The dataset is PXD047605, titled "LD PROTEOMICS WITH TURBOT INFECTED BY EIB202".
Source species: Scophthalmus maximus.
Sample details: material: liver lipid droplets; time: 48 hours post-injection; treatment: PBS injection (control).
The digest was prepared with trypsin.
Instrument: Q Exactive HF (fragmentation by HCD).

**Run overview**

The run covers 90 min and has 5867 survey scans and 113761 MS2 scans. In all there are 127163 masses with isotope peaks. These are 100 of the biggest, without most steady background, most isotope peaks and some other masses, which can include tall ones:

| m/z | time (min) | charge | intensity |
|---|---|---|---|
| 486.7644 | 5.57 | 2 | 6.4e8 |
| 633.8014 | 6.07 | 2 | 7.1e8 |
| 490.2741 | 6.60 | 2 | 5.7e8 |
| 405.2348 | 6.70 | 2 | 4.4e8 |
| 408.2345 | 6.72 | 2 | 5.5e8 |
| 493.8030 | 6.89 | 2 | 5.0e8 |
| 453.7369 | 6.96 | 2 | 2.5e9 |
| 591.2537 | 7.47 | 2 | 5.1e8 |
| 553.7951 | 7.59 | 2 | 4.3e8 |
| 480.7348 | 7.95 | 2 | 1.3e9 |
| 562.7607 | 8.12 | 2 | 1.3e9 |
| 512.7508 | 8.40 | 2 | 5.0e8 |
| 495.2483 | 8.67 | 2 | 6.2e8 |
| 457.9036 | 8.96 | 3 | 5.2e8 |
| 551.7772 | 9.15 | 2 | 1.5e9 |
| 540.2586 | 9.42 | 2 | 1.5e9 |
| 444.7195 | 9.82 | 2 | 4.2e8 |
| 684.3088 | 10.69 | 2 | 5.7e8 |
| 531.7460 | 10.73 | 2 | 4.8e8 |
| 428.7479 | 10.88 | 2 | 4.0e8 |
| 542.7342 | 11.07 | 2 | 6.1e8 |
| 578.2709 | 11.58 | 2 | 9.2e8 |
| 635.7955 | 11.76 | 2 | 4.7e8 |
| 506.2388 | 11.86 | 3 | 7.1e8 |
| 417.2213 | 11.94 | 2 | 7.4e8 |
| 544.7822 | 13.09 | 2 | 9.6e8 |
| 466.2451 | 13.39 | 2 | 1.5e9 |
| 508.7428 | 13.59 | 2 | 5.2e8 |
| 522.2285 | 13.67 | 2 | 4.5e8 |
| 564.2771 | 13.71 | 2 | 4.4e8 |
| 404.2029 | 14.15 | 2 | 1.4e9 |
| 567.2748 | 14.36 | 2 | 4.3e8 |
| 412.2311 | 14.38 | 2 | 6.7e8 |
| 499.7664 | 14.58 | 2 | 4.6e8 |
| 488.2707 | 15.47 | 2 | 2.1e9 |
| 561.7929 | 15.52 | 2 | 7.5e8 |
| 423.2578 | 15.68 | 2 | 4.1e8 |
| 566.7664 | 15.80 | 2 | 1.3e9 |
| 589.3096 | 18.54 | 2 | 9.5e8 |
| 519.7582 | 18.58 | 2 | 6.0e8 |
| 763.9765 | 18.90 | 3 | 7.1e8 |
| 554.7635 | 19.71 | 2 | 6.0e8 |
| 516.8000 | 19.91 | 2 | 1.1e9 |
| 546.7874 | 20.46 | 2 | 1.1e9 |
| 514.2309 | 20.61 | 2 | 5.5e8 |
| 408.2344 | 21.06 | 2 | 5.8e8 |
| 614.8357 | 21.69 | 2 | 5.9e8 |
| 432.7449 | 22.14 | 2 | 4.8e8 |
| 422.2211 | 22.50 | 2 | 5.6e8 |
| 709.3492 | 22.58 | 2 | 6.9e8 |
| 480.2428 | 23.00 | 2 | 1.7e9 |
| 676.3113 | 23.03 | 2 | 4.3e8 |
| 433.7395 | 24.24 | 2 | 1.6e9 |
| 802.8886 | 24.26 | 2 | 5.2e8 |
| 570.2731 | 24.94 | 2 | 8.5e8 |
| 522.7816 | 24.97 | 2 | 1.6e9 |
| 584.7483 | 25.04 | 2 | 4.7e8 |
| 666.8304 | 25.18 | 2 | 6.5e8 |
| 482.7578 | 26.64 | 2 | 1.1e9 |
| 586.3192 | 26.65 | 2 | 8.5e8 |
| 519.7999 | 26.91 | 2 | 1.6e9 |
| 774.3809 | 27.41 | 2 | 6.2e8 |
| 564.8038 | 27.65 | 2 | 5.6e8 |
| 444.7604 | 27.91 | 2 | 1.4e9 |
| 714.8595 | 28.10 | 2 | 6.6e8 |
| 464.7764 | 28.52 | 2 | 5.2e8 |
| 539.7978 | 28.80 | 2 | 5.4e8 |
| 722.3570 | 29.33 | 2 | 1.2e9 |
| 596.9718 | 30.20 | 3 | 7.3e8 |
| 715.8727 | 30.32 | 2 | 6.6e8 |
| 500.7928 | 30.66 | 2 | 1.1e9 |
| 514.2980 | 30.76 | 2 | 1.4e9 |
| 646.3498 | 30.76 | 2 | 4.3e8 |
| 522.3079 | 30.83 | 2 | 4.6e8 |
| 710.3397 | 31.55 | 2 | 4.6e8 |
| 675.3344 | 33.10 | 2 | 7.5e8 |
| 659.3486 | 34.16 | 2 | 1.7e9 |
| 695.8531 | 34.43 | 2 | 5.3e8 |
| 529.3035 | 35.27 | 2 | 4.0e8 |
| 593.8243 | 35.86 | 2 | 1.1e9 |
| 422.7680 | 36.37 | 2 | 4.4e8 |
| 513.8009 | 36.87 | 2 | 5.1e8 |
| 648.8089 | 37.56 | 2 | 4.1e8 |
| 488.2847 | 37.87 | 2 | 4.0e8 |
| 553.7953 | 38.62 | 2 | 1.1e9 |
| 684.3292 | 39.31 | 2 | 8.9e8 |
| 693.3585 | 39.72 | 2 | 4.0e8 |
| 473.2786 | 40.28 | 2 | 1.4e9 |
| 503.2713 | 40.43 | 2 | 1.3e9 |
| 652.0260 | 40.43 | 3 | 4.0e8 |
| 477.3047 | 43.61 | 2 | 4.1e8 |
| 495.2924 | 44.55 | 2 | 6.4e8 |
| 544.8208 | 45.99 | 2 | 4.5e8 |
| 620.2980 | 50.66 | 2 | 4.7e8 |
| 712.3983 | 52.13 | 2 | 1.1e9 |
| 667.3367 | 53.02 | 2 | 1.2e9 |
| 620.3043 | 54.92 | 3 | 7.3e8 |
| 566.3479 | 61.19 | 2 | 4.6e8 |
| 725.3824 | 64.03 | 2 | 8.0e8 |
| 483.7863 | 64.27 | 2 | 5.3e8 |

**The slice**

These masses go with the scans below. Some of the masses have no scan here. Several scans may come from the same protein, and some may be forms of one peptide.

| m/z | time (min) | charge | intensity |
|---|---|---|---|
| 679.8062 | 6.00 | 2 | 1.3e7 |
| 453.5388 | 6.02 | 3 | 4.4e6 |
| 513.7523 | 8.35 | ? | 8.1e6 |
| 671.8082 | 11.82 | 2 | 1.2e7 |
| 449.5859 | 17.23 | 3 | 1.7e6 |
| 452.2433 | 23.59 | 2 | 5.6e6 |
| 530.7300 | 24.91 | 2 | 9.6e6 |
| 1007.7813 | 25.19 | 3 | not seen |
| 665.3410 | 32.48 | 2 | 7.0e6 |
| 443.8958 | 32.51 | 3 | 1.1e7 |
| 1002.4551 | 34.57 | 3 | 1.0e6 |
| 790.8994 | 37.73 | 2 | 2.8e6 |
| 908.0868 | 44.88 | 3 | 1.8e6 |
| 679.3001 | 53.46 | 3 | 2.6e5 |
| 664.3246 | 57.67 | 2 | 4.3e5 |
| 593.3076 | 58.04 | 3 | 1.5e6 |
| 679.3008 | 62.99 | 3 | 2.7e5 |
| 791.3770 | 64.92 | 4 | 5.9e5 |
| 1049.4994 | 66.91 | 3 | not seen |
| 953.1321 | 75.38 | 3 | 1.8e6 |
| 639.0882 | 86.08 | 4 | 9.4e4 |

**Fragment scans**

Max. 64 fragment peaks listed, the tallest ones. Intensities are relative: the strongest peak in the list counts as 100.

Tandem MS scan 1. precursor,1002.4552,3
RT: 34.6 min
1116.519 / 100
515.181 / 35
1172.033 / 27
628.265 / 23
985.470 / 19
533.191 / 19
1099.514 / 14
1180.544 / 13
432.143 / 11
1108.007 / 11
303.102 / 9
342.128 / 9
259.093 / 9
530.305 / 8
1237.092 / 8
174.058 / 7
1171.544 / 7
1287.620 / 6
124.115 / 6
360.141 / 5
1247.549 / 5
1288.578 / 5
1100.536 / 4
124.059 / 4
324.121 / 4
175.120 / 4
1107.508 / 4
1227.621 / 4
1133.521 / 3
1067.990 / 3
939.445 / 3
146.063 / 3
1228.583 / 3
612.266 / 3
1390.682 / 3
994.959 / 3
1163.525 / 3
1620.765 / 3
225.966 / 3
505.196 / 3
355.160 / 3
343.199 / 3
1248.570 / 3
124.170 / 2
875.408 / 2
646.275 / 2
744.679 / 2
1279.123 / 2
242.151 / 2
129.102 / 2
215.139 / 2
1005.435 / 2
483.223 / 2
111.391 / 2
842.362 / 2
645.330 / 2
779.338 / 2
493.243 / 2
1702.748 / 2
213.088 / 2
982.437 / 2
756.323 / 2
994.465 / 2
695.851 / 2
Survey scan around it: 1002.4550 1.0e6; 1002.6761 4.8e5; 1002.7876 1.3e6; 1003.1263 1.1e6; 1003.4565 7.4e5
ID: [Acetyl]-MEETLQPEQQETEYKNPNEDQGGIR
How sure: confident
From: tRNA (adenine(37)-N6)-methyltransferase (F2P81_010169, A0A6A4SX47)
Explained peaks: 175.12: y1 | 530.31: y5 | 645.33: y6 | 985.47: y9 | 493.24: y9++ | 1099.51: y10 | 1227.62: y11 | 1390.68: y12 | 695.85: y12++ | 1620.77: y14 | 875.41: y15++ | 939.45: y16++ | 1067.99: y18++ | 1116.52: y19++ | 1180.54: y20++ | 1237.09: y21++ | 1287.62: y22++ | 174.06: b1 | 303.10: b2 | 432.14: b3 | 533.19: b4 | 646.28: b5 | 994.47: y17-H2O++ | 994.96: y17-NH3++ | 1108.01: y19-NH3++ | 1171.54: y20-H2O++ | 1172.03: y20-NH3++ | 1228.58: y21-NH3++ | 515.18: b4-H2O | 628.27: b5-H2O | 756.32: b6-H2O | 982.44: b8-H2O | 1107.51: b18-H2O++ | 146.06: a1 | 505.20: a4 | 215.14: int. TL | 242.15: int. LQ | 259.09: int. EE | 342.13: int. EET-H2O | 343.20: int. TLQ | 355.16: int. QPE | 360.14: int. EET | 483.22: int. QPEQ | 612.27: int. PEQQE

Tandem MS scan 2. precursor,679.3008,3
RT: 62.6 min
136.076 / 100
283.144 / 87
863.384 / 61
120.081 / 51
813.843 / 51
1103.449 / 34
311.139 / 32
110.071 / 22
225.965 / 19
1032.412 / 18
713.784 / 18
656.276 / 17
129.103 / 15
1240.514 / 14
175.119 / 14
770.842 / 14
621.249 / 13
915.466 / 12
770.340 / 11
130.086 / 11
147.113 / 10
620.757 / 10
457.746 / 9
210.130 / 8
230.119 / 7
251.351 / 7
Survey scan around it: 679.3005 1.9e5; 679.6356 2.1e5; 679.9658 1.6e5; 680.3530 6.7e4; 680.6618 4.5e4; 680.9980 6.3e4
ID: YFVSIDAHAEEC[Carbamidomethyl]FYER
How sure: confident
From: Transmembrane emp24 domain trafficking protein 2 (TMED2, A0A2U9AW31)
Explained peaks: 175.12: y1 | 1032.41: y7 | 1103.45: y8 | 1240.51: y9 | 620.76: y9++ | 656.28: y10++ | 713.78: y11++ | 770.34: y12++ | 813.84: y13++ | 863.38: y14++ | 311.14: b2 | 283.14: a2 | 110.07: immonium H | 120.08: immonium F | 136.08: immonium Y | 770.84: y12++ isotope

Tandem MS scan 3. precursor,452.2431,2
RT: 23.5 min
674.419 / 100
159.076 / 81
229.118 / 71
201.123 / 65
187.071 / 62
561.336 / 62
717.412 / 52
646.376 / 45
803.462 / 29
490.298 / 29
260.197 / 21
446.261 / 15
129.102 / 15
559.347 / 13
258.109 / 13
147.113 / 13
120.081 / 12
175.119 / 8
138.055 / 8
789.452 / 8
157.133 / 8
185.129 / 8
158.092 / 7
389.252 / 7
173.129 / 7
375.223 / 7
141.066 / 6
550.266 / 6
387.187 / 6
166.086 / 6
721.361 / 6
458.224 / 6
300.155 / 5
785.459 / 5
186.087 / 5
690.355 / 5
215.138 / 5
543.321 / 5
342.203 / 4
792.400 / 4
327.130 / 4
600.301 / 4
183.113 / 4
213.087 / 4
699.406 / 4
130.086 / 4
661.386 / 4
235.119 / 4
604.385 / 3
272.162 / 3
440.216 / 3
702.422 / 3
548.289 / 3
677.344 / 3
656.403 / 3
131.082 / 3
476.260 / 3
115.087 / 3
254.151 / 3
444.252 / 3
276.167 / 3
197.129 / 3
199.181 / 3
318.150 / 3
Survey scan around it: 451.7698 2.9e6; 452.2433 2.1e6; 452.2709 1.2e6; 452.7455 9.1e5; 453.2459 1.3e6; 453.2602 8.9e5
ID: GEASLADLK
How sure: confident
From: Phosphodiesterase (pde1cb, A0A8D3D4W5)
Explained peaks: 147.11: y1 | 260.20: y2 | 375.22: y3 | 446.26: y4 | 559.35: y5 | 646.38: y6 | 717.41: y7 | 187.07: b2 | 258.11: b3 | 458.22: b5 | 129.10: y1-H2O | 130.09: y1-NH3 | 699.41: y7-H2O | 327.13: b4-H2O | 440.22: b5-H2O | 159.08: a2 | 254.15: int. ASL-H2O | 272.16: int. ASL | 300.16: int. LAD | 387.19: int. SLAD

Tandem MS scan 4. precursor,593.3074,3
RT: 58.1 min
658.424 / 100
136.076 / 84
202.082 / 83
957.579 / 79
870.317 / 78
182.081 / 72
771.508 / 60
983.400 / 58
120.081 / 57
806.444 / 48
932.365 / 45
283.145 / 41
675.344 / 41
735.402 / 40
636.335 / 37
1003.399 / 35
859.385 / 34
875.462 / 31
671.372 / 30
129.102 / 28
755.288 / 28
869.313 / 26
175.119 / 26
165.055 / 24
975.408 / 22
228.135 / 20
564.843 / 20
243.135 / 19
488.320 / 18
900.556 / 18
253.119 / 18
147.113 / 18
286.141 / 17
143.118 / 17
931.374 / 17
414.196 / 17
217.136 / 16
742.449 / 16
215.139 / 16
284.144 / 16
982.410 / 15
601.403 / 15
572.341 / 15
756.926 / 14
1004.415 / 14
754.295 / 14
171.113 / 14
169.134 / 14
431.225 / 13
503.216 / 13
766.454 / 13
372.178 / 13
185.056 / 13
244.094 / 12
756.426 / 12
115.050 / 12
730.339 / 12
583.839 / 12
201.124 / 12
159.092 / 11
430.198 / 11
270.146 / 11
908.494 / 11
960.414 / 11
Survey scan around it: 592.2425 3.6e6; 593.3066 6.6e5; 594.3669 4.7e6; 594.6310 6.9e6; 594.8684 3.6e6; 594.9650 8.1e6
ID: LEEMINELAVAM[Oxidation]TAVK
How sure: fairly confident
From: Transmembrane emp24 domain trafficking protein 2 (TMED2, A0A2U9AW31)
Explained peaks: 147.11: y1 | 636.34: y6 | 735.40: y7 | 806.44: y8 | 243.14: b2 | 372.18: b3 | 503.22: b4 | 730.34: b6 | 859.39: b7 | 129.10: y1-H2O | 201.12: y4-NH3++ | 572.34: y6-CH4SO | 742.45: y8-CH4SO | 215.14: a2

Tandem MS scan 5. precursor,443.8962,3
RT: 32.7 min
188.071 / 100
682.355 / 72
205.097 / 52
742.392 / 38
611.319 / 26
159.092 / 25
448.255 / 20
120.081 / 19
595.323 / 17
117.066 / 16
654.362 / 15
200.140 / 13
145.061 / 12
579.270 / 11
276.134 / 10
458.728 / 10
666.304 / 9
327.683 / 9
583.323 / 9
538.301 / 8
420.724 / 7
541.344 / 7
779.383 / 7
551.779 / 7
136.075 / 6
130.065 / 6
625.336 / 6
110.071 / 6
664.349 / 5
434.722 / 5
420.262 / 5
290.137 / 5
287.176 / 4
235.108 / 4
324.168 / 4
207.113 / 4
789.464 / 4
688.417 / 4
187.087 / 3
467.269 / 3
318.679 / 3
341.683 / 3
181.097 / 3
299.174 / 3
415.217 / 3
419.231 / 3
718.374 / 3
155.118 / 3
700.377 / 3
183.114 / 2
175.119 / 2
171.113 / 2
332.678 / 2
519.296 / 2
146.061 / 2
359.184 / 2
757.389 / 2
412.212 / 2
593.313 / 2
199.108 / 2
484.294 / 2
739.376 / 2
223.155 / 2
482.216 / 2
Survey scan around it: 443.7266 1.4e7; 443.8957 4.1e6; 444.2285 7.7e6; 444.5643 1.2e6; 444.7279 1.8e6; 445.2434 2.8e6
ID: NISVHLSPC[Carbamidomethyl]FR
How sure: fairly confident
From: Small ribosomal subunit protein uS17 (rps11, A0A8D2ZYN2)
Explained peaks: 175.12: y1 | 482.22: y3 | 579.27: y4 | 290.14: y4++ | 666.30: y5 | 779.38: y6 | 458.73: y7++ | 551.78: y9++ | 200.14: a2 | 287.18: a3 | 110.07: immonium H | 120.08: immonium F

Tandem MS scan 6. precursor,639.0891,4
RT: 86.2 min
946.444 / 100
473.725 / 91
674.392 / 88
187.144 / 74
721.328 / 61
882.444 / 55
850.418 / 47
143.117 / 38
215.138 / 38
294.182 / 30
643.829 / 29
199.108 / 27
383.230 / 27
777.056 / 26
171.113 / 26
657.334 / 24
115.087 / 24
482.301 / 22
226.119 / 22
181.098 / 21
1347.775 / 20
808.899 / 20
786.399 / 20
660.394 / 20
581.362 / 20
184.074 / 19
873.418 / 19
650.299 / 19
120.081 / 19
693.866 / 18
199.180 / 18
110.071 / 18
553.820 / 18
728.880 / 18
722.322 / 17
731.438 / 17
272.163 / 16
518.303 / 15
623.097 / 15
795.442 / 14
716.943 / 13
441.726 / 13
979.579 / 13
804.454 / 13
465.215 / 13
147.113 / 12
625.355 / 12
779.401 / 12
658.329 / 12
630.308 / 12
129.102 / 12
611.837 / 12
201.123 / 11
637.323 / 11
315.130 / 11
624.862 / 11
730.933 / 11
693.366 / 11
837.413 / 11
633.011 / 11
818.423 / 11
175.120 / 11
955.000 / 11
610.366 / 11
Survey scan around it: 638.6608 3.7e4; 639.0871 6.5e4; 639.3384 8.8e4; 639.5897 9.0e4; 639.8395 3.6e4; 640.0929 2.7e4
ID: no confident match

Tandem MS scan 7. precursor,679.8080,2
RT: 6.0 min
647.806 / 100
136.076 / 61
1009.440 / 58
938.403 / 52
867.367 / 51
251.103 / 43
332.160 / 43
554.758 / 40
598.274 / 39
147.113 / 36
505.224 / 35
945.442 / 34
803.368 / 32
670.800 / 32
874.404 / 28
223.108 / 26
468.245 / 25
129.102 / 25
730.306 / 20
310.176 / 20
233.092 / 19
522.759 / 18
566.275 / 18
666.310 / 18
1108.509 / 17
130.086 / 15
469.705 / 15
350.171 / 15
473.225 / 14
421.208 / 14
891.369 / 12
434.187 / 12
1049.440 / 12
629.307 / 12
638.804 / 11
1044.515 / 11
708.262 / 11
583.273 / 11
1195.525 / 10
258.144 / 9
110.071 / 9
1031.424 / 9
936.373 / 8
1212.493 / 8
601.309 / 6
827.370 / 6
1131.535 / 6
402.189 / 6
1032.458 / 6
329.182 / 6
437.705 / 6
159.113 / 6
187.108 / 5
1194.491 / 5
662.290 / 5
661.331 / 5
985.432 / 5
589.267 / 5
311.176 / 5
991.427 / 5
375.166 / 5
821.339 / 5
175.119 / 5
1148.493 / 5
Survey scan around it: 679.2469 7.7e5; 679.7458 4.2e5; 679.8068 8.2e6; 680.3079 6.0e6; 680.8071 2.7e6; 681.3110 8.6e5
ID: YSVAAHM[Oxidation]DGTYK
How sure: confident
From: Transmembrane emp24 domain trafficking protein 2 (TMED2, A0A2U9AW31)
Explained peaks: 147.11: y1 | 310.18: y2 | 468.25: y4 | 583.27: y5 | 730.31: y6 | 867.37: y7 | 434.19: y7++ | 938.40: y8 | 469.71: y8++ | 1009.44: y9 | 505.22: y9++ | 1108.51: y10 | 554.76: y10++ | 598.27: y11++ | 251.10: b2 | 350.17: b3 | 421.21: b4 | 629.31: b6 | 891.37: b8 | 1049.44: b10 | 1212.49: b11 | 129.10: y1-H2O | 130.09: y1-NH3 | 666.31: y6-CH4SO | 803.37: y7-CH4SO | 402.19: y7-CH4SO++ | 874.40: y8-CH4SO | 437.71: y8-CH4SO++ | 945.44: y9-CH4SO | 991.43: y9-H2O | 473.23: y9-CH4SO++ | 1044.52: y10-CH4SO | 522.76: y10-CH4SO++ | 566.28: y11-CH4SO++ | 589.27: y11-H2O++ | 233.09: b2-H2O | 332.16: b3-H2O | 827.37: b8-CH4SO | 985.43: b10-CH4SO | 1031.42: b10-H2O | 1148.49: b11-CH4SO | 1194.49: b11-H2O | 223.11: a2 | 601.31: a6 | 647.81: parent-CH4SO++ | 670.80: parent-H2O++ | 159.11: int. SV-CO | 187.11: int. SV | 258.14: int. SVA | 329.18: int. SVAA | 110.07: immonium H | 136.08: immonium Y

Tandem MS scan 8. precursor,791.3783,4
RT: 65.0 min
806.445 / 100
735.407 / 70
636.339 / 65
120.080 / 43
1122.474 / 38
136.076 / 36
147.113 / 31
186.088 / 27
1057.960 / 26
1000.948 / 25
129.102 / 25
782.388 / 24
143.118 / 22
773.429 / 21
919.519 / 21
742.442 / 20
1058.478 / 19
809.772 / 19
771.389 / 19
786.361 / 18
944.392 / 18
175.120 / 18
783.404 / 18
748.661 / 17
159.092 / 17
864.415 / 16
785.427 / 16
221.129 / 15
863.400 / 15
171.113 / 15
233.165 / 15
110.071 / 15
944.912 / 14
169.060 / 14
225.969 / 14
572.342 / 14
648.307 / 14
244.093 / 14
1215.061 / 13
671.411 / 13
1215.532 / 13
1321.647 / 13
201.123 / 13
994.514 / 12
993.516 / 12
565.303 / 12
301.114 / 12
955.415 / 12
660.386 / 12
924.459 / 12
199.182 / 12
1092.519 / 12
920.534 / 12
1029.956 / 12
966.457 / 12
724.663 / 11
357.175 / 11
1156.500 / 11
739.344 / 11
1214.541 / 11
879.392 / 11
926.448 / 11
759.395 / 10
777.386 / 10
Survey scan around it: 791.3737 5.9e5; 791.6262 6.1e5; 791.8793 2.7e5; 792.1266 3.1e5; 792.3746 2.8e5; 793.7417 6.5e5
Against scan 4, this peptide measures about 1384.58 Da heavier. Shared peaks include scan 4's y1, y6, y7 and y8.
ID: GQDMETEAHQNKLEEM[Oxidation]INELAVAM[Oxidation]TAVK
How sure: tentative
Next best: GQDM[Oxidation]ETEAHQNKLEEMINELAVAM[Oxidation]TAVK [doubtful]
Positional isomers that this scan does not fully resolve.
From: Transmembrane emp24 domain trafficking protein 2 (TMED2, A0A2U9AW31)
Explained peaks under the best match: 147.11: y1 | 565.30: y5 | 636.34: y6 | 735.41: y7 | 806.45: y8 | 919.52: y9 | 186.09: b2 | 301.11: b3 | 944.39: b16++ | 1000.95: b17++ | 1057.96: b18++ | 1122.47: b19++ | 748.66: b19+++ | 786.36: b20+++ | 1214.54: b21++ | 129.10: y1-H2O | 201.12: y4-NH3++ | 572.34: y6-CH4SO | 671.41: y7-CH4SO | 742.44: y8-CH4SO | 169.06: b2-NH3 | 143.12: int. AV-CO | 171.11: int. AV | 244.09: int. QD | 357.18: int. INE | 110.07: immonium H

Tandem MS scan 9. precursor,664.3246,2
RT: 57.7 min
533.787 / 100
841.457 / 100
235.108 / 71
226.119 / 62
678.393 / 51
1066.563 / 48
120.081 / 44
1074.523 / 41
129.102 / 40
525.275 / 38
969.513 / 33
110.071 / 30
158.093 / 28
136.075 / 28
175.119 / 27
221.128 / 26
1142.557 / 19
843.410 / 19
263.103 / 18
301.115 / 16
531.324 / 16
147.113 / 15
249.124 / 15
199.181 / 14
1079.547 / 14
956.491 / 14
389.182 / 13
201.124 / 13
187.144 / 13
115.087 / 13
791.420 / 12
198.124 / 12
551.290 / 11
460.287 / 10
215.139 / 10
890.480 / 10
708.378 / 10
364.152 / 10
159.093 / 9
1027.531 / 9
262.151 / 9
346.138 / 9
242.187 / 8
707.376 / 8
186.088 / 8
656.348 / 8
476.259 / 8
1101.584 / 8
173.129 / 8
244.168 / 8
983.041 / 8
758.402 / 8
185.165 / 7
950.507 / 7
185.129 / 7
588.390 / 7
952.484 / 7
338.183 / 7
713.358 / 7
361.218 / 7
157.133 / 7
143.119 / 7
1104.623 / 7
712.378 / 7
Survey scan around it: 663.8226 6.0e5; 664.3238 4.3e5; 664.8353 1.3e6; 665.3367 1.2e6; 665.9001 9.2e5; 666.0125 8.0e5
ID: ANDALDDVIEPR
How sure: tentative
From: Phosphodiesterase (pde1cb, A0A8D3D4W5), if the peptide is right
Explained peaks: 175.12: y1 | 843.41: y7 | 956.49: y8 | 1027.53: y9 | 1142.56: y10 | 186.09: b2 | 301.12: b3 | 158.09: a2

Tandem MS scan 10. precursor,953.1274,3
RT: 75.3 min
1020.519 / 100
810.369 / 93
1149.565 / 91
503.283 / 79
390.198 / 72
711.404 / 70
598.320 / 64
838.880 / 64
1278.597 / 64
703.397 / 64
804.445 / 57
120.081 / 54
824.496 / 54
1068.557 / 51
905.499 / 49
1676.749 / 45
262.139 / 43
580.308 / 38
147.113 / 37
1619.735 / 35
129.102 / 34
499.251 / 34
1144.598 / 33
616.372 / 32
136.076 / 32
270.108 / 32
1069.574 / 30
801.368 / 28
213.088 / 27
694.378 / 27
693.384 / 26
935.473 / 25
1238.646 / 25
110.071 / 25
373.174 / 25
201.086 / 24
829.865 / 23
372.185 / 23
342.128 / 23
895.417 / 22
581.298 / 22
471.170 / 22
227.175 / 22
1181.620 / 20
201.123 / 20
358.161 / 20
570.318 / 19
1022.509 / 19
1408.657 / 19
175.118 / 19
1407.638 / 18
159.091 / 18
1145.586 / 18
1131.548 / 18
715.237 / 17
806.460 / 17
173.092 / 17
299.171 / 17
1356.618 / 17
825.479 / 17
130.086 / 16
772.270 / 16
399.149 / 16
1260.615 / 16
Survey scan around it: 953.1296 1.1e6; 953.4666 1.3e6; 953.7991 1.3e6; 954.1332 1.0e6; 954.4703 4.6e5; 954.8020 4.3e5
ID: EALGQVLIEDLGPDEEEDTTSLLQDK
How sure: fairly confident
From: tRNA (adenine(37)-N6)-methyltransferase (F2P81_010169, A0A6A4SX47)
Explained peaks: 147.11: y1 | 262.14: y2 | 390.20: y3 | 503.28: y4 | 616.37: y5 | 703.40: y6 | 804.45: y7 | 905.50: y8 | 1020.52: y9 | 1149.57: y10 | 1278.60: y11 | 1407.64: y12 | 1619.74: y14 | 810.37: y14++ | 1676.75: y15 | 838.88: y15++ | 895.42: y16++ | 201.09: b2 | 499.25: b5 | 598.32: b6 | 711.40: b7 | 824.50: b8 | 1068.56: b10 | 129.10: y1-H2O | 130.09: y1-NH3 | 372.19: y3-H2O | 373.17: y3-NH3 | 1131.55: y10-H2O | 801.37: y14-H2O++ | 829.87: y15-H2O++ | 580.31: b6-H2O | 581.30: b6-NH3 | 693.38: b7-H2O | 694.38: b7-NH3 | 173.09: a2 | 201.12: int. SL | 213.09: int. PD | 227.18: int. LI | 270.11: int. GPD | 299.17: int. LGQ | 342.13: int. PDE | 358.16: int. IED | 399.15: int. GPDE | 471.17: int. PDEE | 715.24: int. PDEEED

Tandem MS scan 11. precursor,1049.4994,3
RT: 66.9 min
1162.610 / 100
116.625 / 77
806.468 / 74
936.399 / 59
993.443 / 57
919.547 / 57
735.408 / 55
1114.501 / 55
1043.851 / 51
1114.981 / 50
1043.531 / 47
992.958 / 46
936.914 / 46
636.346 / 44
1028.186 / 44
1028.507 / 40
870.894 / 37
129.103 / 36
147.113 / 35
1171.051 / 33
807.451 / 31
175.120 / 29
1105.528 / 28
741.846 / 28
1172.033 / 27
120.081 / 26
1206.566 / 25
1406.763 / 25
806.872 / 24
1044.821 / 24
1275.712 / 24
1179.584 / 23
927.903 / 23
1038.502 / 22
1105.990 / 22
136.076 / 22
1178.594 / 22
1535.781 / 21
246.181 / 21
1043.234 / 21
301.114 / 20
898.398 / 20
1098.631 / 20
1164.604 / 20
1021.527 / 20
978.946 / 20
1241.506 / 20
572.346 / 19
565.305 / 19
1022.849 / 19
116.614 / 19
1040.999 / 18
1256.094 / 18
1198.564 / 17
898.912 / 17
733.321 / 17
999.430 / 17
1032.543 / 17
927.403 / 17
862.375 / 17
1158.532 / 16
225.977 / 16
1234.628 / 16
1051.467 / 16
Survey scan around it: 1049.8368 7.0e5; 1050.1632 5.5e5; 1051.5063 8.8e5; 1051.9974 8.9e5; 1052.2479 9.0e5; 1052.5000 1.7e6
Relative to scan 4, the neutral mass is about 1368.58 Da heavier. Recurring here: that scan's y1, y6 and y7.
ID: GQDMETEAHQNKLEEMINELAVAM[Oxidation]TAVK
How sure: confident
From: Transmembrane emp24 domain trafficking protein 2 (TMED2, A0A2U9AW31)
Explained peaks: 147.11: y1 | 246.18: y2 | 565.31: y5 | 636.35: y6 | 735.41: y7 | 806.47: y8 | 919.55: y9 | 1162.61: y11 | 1275.71: y12 | 1406.76: y13 | 1535.78: y14 | 1178.59: y21++ | 301.11: b3 | 1241.51: b11 | 741.85: b13++ | 870.89: b15++ | 936.40: b16++ | 992.96: b17++ | 1114.50: b19++ | 1171.05: b20++ | 1206.57: b21++ | 1256.09: b22++ | 129.10: y1-H2O | 572.35: y6-CH4SO | 1098.63: y11-CH4SO | 1234.63: y22-NH3++ | 733.32: b13-NH3++ | 862.38: b15-NH3++ | 927.40: b16-H2O++ | 927.90: b16-NH3++ | 1105.99: b19-NH3++ | 1043.85: parent-NH3+++

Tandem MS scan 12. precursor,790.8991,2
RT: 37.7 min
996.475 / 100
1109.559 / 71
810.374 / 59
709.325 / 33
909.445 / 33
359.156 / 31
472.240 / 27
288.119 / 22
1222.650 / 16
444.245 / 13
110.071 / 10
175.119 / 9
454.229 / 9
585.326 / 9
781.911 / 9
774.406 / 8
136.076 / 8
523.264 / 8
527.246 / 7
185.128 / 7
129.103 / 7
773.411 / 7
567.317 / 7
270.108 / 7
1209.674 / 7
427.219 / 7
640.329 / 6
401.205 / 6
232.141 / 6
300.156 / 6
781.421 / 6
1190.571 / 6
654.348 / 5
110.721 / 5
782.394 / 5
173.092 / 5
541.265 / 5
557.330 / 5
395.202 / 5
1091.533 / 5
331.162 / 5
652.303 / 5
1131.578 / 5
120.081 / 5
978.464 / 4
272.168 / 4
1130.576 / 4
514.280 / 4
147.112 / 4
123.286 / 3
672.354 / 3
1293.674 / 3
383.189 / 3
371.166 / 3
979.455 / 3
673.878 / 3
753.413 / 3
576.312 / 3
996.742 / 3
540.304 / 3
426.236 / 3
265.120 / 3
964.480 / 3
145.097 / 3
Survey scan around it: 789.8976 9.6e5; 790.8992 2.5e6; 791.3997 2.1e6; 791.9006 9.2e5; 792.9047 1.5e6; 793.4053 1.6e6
ID: ATDALLSVTGEQYGR
How sure: confident
From: MIR domain-containing protein (F2P81_009088, A0A6A4T5W7)
Explained peaks: 175.12: y1 | 232.14: y2 | 395.20: y3 | 523.26: y4 | 652.30: y5 | 709.33: y6 | 810.37: y7 | 909.45: y8 | 996.48: y9 | 1109.56: y10 | 1222.65: y11 | 1293.67: y12 | 173.09: b2 | 288.12: b3 | 359.16: b4 | 472.24: b5 | 585.33: b6 | 672.35: b7 | 978.46: y9-H2O | 979.46: y9-NH3 | 1091.53: y10-H2O | 270.11: b3-H2O | 454.23: b5-H2O | 567.32: b6-H2O | 654.35: b7-H2O | 753.41: b8-H2O | 145.10: a2 | 331.16: a4 | 444.25: a5 | 557.33: a6 | 782.39: parent-NH3++ | 185.13: int. AL | 300.16: int. DAL | 401.21: int. TDAL | 136.08: immonium Y

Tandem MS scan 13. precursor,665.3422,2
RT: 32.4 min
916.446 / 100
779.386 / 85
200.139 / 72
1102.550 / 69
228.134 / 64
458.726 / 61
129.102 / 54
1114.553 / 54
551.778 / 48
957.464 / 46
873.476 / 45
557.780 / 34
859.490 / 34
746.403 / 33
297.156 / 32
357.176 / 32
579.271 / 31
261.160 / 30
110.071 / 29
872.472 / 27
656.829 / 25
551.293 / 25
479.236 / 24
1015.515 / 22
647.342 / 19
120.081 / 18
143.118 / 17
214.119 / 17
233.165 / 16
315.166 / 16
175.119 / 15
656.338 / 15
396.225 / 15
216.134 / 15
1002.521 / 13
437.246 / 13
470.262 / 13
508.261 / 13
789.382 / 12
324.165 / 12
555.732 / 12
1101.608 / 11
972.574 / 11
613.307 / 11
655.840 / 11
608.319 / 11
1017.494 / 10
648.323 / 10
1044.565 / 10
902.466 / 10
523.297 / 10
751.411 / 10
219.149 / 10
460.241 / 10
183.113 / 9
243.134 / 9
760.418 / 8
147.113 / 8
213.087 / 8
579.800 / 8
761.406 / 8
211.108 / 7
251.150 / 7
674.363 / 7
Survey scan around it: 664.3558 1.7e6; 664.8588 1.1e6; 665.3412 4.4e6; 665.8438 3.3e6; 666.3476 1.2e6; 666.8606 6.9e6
The same neutral mass as scan 5, in a different charge state and at about the same time. The peaks in common include scan 5's y1, y4, y6, y7++ and y9++.
ID: NISVHLSPC[Carbamidomethyl]FR
How sure: confident
From: Small ribosomal subunit protein uS17 (rps11, A0A8D2ZYN2)
Explained peaks: 175.12: y1 | 579.27: y4 | 779.39: y6 | 916.45: y7 | 458.73: y7++ | 1015.52: y8 | 508.26: y8++ | 1102.55: y9 | 551.78: y9++ | 608.32: y10++ | 228.13: b2 | 315.17: b3 | 551.29: b5 | 751.41: b7 | 211.11: b2-NH3 | 297.16: b3-H2O | 396.23: b4-H2O | 200.14: a2 | 523.30: a5 | 656.34: parent-H2O++ | 656.83: parent-NH3++ | 251.15: int. HL | 324.17: int. SVH | 110.07: immonium H | 120.08: immonium F

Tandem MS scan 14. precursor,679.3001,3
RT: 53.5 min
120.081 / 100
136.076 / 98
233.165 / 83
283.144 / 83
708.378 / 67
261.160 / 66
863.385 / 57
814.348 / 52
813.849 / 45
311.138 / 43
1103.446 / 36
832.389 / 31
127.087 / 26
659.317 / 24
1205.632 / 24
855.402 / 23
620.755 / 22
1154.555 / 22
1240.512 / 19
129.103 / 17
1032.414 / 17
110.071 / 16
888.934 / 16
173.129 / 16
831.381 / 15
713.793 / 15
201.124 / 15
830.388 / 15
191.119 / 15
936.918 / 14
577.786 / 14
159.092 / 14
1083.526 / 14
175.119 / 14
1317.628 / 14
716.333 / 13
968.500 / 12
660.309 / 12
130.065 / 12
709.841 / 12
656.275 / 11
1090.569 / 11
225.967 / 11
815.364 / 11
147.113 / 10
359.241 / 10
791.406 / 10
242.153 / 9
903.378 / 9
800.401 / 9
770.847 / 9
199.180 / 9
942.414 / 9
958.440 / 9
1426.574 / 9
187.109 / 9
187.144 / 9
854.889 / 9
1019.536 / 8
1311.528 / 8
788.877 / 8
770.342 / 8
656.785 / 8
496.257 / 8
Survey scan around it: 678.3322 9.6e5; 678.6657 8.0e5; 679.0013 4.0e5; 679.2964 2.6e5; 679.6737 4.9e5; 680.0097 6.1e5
Same precursor as scan 2, but 9 min earlier. The peaks in common include scan 2's y8, y9, y9++, y10++, y11++, y12++, y13++ and y14++.
ID: YFVSIDAHAEEC[Carbamidomethyl]FYER
How sure: confident
From: Transmembrane emp24 domain trafficking protein 2 (TMED2, A0A2U9AW31)
Explained peaks: 175.12: y1 | 903.38: y6 | 1032.41: y7 | 1103.45: y8 | 1240.51: y9 | 620.76: y9++ | 1311.53: y10 | 656.28: y10++ | 1426.57: y11 | 713.79: y11++ | 770.34: y12++ | 813.85: y13++ | 863.39: y14++ | 936.92: y15++ | 311.14: b2 | 283.14: a2 | 173.13: int. SI-CO | 187.11: int. VS | 201.12: int. SI | 110.07: immonium H | 120.08: immonium F | 136.08: immonium Y | 770.85: y12++ isotope | 814.35: y13++ isotope

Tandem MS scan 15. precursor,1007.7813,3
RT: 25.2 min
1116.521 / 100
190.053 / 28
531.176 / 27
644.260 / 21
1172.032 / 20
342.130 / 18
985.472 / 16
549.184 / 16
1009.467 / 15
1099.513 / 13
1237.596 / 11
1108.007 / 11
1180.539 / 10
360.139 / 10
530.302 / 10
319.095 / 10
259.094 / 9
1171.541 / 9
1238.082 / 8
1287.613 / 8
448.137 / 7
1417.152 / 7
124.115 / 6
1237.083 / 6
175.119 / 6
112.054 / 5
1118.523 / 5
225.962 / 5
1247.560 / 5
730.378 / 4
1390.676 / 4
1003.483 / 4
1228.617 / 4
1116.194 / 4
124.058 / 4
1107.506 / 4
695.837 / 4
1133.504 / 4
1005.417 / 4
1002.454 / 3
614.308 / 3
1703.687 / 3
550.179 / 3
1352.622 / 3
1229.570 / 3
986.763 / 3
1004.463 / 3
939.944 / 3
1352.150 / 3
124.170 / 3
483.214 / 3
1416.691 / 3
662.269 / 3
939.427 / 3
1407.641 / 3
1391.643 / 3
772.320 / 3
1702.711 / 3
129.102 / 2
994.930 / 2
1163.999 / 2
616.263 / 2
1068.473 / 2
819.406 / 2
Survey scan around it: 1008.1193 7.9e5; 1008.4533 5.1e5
Against scan 1, the neutral mass is about 15.98 Da heavier. Shared peaks include that scan's y10, y12, y12++, y16++, y19++, y20++, y21++ and y22++. Moved by the same mass: scan 1's b5 to 662.27.
ID: [Acetyl]-M[Oxidation]EETLQPEQQETEYKNPNEDQGGIR
How sure: confident
From: tRNA (adenine(37)-N6)-methyltransferase (F2P81_010169, A0A6A4SX47)
Explained peaks: 175.12: y1 | 530.30: y5 | 985.47: y9 | 1099.51: y10 | 614.31: y11++ | 1390.68: y12 | 695.84: y12++ | 939.43: y16++ | 1116.52: y19++ | 1180.54: y20++ | 1237.08: y21++ | 1287.61: y22++ | 1352.15: y23++ | 190.05: b1 | 319.10: b2 | 448.14: b3 | 549.18: b4 | 662.27: b5 | 1107.51: y19-H2O++ | 1108.01: y19-NH3++ | 1171.54: y20-H2O++ | 1172.03: y20-NH3++ | 1407.64: y24-H2O++ | 531.18: b4-H2O | 644.26: b5-H2O | 772.32: b6-H2O | 259.09: int. EE | 342.13: int. EET-H2O | 360.14: int. EET | 1237.60: y21++ isotope

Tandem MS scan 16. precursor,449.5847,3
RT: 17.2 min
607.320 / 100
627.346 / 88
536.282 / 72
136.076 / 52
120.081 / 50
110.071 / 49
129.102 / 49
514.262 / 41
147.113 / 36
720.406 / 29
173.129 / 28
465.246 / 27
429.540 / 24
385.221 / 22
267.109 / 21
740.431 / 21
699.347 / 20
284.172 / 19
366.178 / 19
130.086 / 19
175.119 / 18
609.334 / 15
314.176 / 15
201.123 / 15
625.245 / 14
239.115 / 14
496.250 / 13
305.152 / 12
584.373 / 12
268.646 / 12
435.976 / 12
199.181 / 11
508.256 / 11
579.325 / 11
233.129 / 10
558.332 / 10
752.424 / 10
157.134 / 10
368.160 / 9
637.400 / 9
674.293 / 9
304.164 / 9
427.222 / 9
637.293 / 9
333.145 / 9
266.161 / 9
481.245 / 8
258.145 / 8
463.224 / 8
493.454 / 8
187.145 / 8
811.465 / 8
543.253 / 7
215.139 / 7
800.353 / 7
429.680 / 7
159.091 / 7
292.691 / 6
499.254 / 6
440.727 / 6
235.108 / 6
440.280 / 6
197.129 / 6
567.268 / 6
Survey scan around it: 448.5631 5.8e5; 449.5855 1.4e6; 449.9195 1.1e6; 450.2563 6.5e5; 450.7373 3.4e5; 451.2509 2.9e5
ID: HEVVAAIIETHK
How sure: confident
From: Secernin 3 (SCRN3, A0A8D3AW41)
Explained peaks: 147.11: y1 | 284.17: y2 | 385.22: y3 | 514.26: y4 | 627.35: y5 | 314.18: y5++ | 740.43: y6 | 811.47: y7 | 267.11: b2 | 366.18: b3 | 465.25: b4 | 233.13: b4++ | 536.28: b5 | 268.65: b5++ | 607.32: b6 | 304.16: b6++ | 720.41: b7 | 129.10: y1-H2O | 130.09: y1-NH3 | 266.16: y2-H2O | 496.25: y4-H2O | 609.33: y5-H2O | 239.12: a2 | 579.33: a6 | 368.16: int. ETH | 110.07: immonium H

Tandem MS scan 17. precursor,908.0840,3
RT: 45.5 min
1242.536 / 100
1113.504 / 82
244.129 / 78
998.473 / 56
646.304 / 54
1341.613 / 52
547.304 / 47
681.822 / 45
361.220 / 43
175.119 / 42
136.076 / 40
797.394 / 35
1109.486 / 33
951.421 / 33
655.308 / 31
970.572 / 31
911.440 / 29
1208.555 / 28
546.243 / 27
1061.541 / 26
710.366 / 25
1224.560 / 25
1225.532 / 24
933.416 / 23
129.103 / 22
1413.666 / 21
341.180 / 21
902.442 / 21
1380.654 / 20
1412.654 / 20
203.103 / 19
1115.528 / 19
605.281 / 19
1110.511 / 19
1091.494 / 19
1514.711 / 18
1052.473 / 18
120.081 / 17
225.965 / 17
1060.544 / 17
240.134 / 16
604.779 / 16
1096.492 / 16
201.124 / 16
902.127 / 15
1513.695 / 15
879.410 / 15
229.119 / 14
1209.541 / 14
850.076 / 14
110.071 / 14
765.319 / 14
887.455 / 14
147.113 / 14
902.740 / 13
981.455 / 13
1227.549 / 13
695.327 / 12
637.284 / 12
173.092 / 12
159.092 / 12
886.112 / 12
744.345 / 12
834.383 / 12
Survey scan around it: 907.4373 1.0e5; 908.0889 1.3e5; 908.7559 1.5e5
ID: YGSGSGQQSVTGVTAVEDSNSYWSVR isolated at M+1
How sure: confident
From: MIR domain-containing protein (F2P81_009088, A0A6A4T5W7)
Explained peaks: 175.12: y1 | 361.22: y3 | 547.30: y4 | 710.37: y5 | 797.39: y6 | 911.44: y7 | 998.47: y8 | 1113.50: y9 | 1242.54: y10 | 1341.61: y11 | 1412.65: y12 | 1513.70: y13 | 765.32: b8 | 951.42: b10 | 1052.47: b11 | 1109.49: b12 | 1208.56: b13 | 1380.65: b15 | 981.46: y8-NH3 | 1225.53: y10-NH3 | 933.42: b10-H2O | 1091.49: b12-H2O | 173.09: int. TA | 201.12: int. VT | 229.12: int. VE | 136.08: immonium Y | 159.09: immonium W | 1413.67: y12 isotope | 1514.71: y13 isotope

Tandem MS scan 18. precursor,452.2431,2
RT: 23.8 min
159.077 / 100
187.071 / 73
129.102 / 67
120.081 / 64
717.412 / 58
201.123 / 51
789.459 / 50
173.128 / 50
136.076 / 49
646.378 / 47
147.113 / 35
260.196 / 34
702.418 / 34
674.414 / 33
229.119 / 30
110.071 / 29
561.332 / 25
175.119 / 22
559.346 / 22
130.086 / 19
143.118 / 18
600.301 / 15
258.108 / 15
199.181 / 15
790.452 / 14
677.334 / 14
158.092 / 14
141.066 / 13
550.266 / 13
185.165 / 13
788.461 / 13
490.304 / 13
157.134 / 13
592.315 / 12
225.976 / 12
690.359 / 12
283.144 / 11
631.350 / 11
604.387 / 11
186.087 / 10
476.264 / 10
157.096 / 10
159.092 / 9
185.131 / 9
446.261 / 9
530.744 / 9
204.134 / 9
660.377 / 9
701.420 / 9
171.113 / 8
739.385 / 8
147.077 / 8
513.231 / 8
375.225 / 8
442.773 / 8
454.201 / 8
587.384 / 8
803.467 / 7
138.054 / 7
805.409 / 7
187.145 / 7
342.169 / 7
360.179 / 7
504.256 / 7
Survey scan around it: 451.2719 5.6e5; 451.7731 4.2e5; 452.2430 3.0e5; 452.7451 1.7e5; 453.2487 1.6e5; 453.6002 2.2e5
Same precursor as scan 3 and at about the same time. The peaks in common include scan 3's b3, y1, y2, y3, y4, y5, y6 and y7.
ID: GEASLADLK
How sure: confident
From: Phosphodiesterase (pde1cb, A0A8D3D4W5)
Explained peaks: 147.11: y1 | 260.20: y2 | 375.23: y3 | 446.26: y4 | 559.35: y5 | 646.38: y6 | 717.41: y7 | 187.07: b2 | 258.11: b3 | 129.10: y1-H2O | 130.09: y1-NH3 | 159.08: a2

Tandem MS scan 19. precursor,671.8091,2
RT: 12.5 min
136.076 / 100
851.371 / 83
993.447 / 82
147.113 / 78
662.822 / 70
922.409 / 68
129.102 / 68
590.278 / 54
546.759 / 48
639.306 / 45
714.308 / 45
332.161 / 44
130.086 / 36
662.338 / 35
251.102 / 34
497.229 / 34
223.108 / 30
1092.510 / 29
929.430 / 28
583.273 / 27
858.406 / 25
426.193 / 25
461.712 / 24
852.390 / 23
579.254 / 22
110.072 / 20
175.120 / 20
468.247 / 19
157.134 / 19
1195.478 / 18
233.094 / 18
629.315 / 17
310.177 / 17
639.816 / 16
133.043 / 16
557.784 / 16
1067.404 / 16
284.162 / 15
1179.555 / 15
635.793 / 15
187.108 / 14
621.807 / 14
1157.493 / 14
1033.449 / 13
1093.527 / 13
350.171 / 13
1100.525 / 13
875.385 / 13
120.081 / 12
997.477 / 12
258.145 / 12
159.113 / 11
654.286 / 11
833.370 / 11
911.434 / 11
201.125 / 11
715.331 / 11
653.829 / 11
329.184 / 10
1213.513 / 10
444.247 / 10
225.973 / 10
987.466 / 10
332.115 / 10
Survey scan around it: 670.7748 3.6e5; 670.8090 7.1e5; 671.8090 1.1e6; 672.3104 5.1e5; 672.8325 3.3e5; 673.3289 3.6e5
Compared with scan 7, this peptide measures about 16.00 Da lighter. Shared peaks include that scan's b2, b3, b6, y1, y2, y4 and y5. Shifted by that mass, divided by the ion's charge: scan 7's b8 to 875.39, b10 to 1033.45, y6 to 714.31, y7 to 851.37, y7++ to 426.19.
ID: YSVAAHMDGTYK
How sure: confident
From: Transmembrane emp24 domain trafficking protein 2 (TMED2, A0A2U9AW31)
Explained peaks: 147.11: y1 | 310.18: y2 | 468.25: y4 | 583.27: y5 | 714.31: y6 | 851.37: y7 | 426.19: y7++ | 922.41: y8 | 461.71: y8++ | 993.45: y9 | 497.23: y9++ | 1092.51: y10 | 546.76: y10++ | 1179.56: y11 | 590.28: y11++ | 251.10: b2 | 350.17: b3 | 629.32: b6 | 875.39: b8 | 1033.45: b10 | 129.10: y1-H2O | 130.09: y1-NH3 | 833.37: y7-H2O | 233.09: b2-H2O | 332.16: b3-H2O | 223.11: a2 | 159.11: int. SV-CO | 187.11: int. SV | 258.15: int. SVA | 329.18: int. SVAA | 110.07: immonium H | 136.08: immonium Y

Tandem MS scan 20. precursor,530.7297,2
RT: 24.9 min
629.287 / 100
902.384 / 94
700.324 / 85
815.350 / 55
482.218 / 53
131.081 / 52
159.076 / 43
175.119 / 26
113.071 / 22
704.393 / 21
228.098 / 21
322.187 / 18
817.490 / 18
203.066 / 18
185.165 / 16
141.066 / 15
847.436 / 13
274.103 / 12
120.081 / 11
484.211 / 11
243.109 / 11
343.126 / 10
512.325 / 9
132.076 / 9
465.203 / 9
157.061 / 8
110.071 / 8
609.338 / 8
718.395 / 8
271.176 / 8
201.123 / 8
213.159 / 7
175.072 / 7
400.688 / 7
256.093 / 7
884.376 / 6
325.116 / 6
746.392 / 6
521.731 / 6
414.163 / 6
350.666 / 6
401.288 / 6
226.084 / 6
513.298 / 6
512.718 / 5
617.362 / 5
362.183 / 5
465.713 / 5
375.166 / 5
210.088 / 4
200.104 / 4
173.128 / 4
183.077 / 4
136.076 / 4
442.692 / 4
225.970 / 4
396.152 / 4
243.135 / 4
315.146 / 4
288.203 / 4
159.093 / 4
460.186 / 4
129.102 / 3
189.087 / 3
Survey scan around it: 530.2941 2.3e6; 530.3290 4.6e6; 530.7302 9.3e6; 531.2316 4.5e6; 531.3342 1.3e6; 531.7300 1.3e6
ID: GTSDAFC[Carbamidomethyl]FR
How sure: confident
From: MIR domain-containing protein (F2P81_009088, A0A6A4T5W7)
Explained peaks: 175.12: y1 | 322.19: y2 | 482.22: y3 | 629.29: y4 | 315.15: y4++ | 700.32: y5 | 350.67: y5++ | 815.35: y6 | 902.38: y7 | 159.08: b2 | 884.38: y7-H2O | 442.69: y7-H2O++ | 141.07: b2-H2O | 228.10: b3-H2O | 343.13: b4-H2O | 414.16: b5-H2O | 131.08: a2 | 175.07: int. SD-CO | 189.09: int. TS | 203.07: int. SD | 256.09: int. SDA-H2O | 274.10: int. SDA | 120.08: immonium F

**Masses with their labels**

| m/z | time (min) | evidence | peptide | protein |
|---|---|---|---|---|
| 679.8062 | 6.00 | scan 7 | YSVAAHM[Oxidation]DGTYK | TMED2 |
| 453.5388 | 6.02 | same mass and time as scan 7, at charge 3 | YSVAAHM[Oxidation]DGTYK | TMED2 |
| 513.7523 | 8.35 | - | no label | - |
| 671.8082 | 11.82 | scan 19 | YSVAAHMDGTYK | TMED2 |
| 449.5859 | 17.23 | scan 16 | HEVVAAIIETHK | SCRN3 |
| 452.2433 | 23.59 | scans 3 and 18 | GEASLADLK | pde1cb |
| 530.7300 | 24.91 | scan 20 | GTSDAFC[Carbamidomethyl]FR | MIR domain-containing protein (A0A6A4T5W7) |
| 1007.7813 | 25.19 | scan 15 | [Acetyl]-M[Oxidation]EETLQPEQQETEYKNPNEDQGGIR | tRNA (adenine(37)-N6)-methyltransferase (A0A6A4SX47) |
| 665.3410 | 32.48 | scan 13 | NISVHLSPC[Carbamidomethyl]FR | rps11 |
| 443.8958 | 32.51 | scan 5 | NISVHLSPC[Carbamidomethyl]FR | rps11 |
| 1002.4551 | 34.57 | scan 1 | [Acetyl]-MEETLQPEQQETEYKNPNEDQGGIR | tRNA (adenine(37)-N6)-methyltransferase (A0A6A4SX47) |
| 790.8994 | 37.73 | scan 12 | ATDALLSVTGEQYGR | MIR domain-containing protein (A0A6A4T5W7) |
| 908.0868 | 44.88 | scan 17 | YGSGSGQQSVTGVTAVEDSNSYWSVR isolated at M+1 | MIR domain-containing protein (A0A6A4T5W7) |
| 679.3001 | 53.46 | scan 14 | YFVSIDAHAEEC[Carbamidomethyl]FYER | TMED2 |
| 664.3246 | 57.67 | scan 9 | ANDALDDVIEPR (only a guess) | pde1cb, if the peptide is right |
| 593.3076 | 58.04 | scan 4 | LEEMINELAVAM[Oxidation]TAVK | TMED2 |
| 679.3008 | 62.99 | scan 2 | YFVSIDAHAEEC[Carbamidomethyl]FYER | TMED2 |
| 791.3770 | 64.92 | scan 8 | GQDMETEAHQNKLEEM[Oxidation]INELAVAM[Oxidation]TAVK (site uncertain) | TMED2 |
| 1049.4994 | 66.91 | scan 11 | GQDMETEAHQNKLEEMINELAVAM[Oxidation]TAVK | TMED2 |
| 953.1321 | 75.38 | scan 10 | EALGQVLIEDLGPDEEEDTTSLLQDK | tRNA (adenine(37)-N6)-methyltransferase (A0A6A4SX47) |
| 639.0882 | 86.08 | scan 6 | no label | - |

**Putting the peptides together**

- Scans 1, 10 and 15: 2 peptides of tRNA (adenine(37)-N6)-methyltransferase (F2P81_010169, A0A6A4SX47). These scans cover residues 1-25 and 231-256 of its 2376 residues.
- Scans 2, 4, 7, 8, 11, 14 and 19: 4 peptides of Transmembrane emp24 domain trafficking protein 2 (TMED2, A0A2U9AW31). These scans cover residues 21-36, 80-91 and 118-145 of its 201 residues.
- Scans 12, 17 and 20: 3 peptides of MIR domain-containing protein (F2P81_009088, A0A6A4T5W7). These scans cover residues 77-111 and 183-197 of its 244 residues.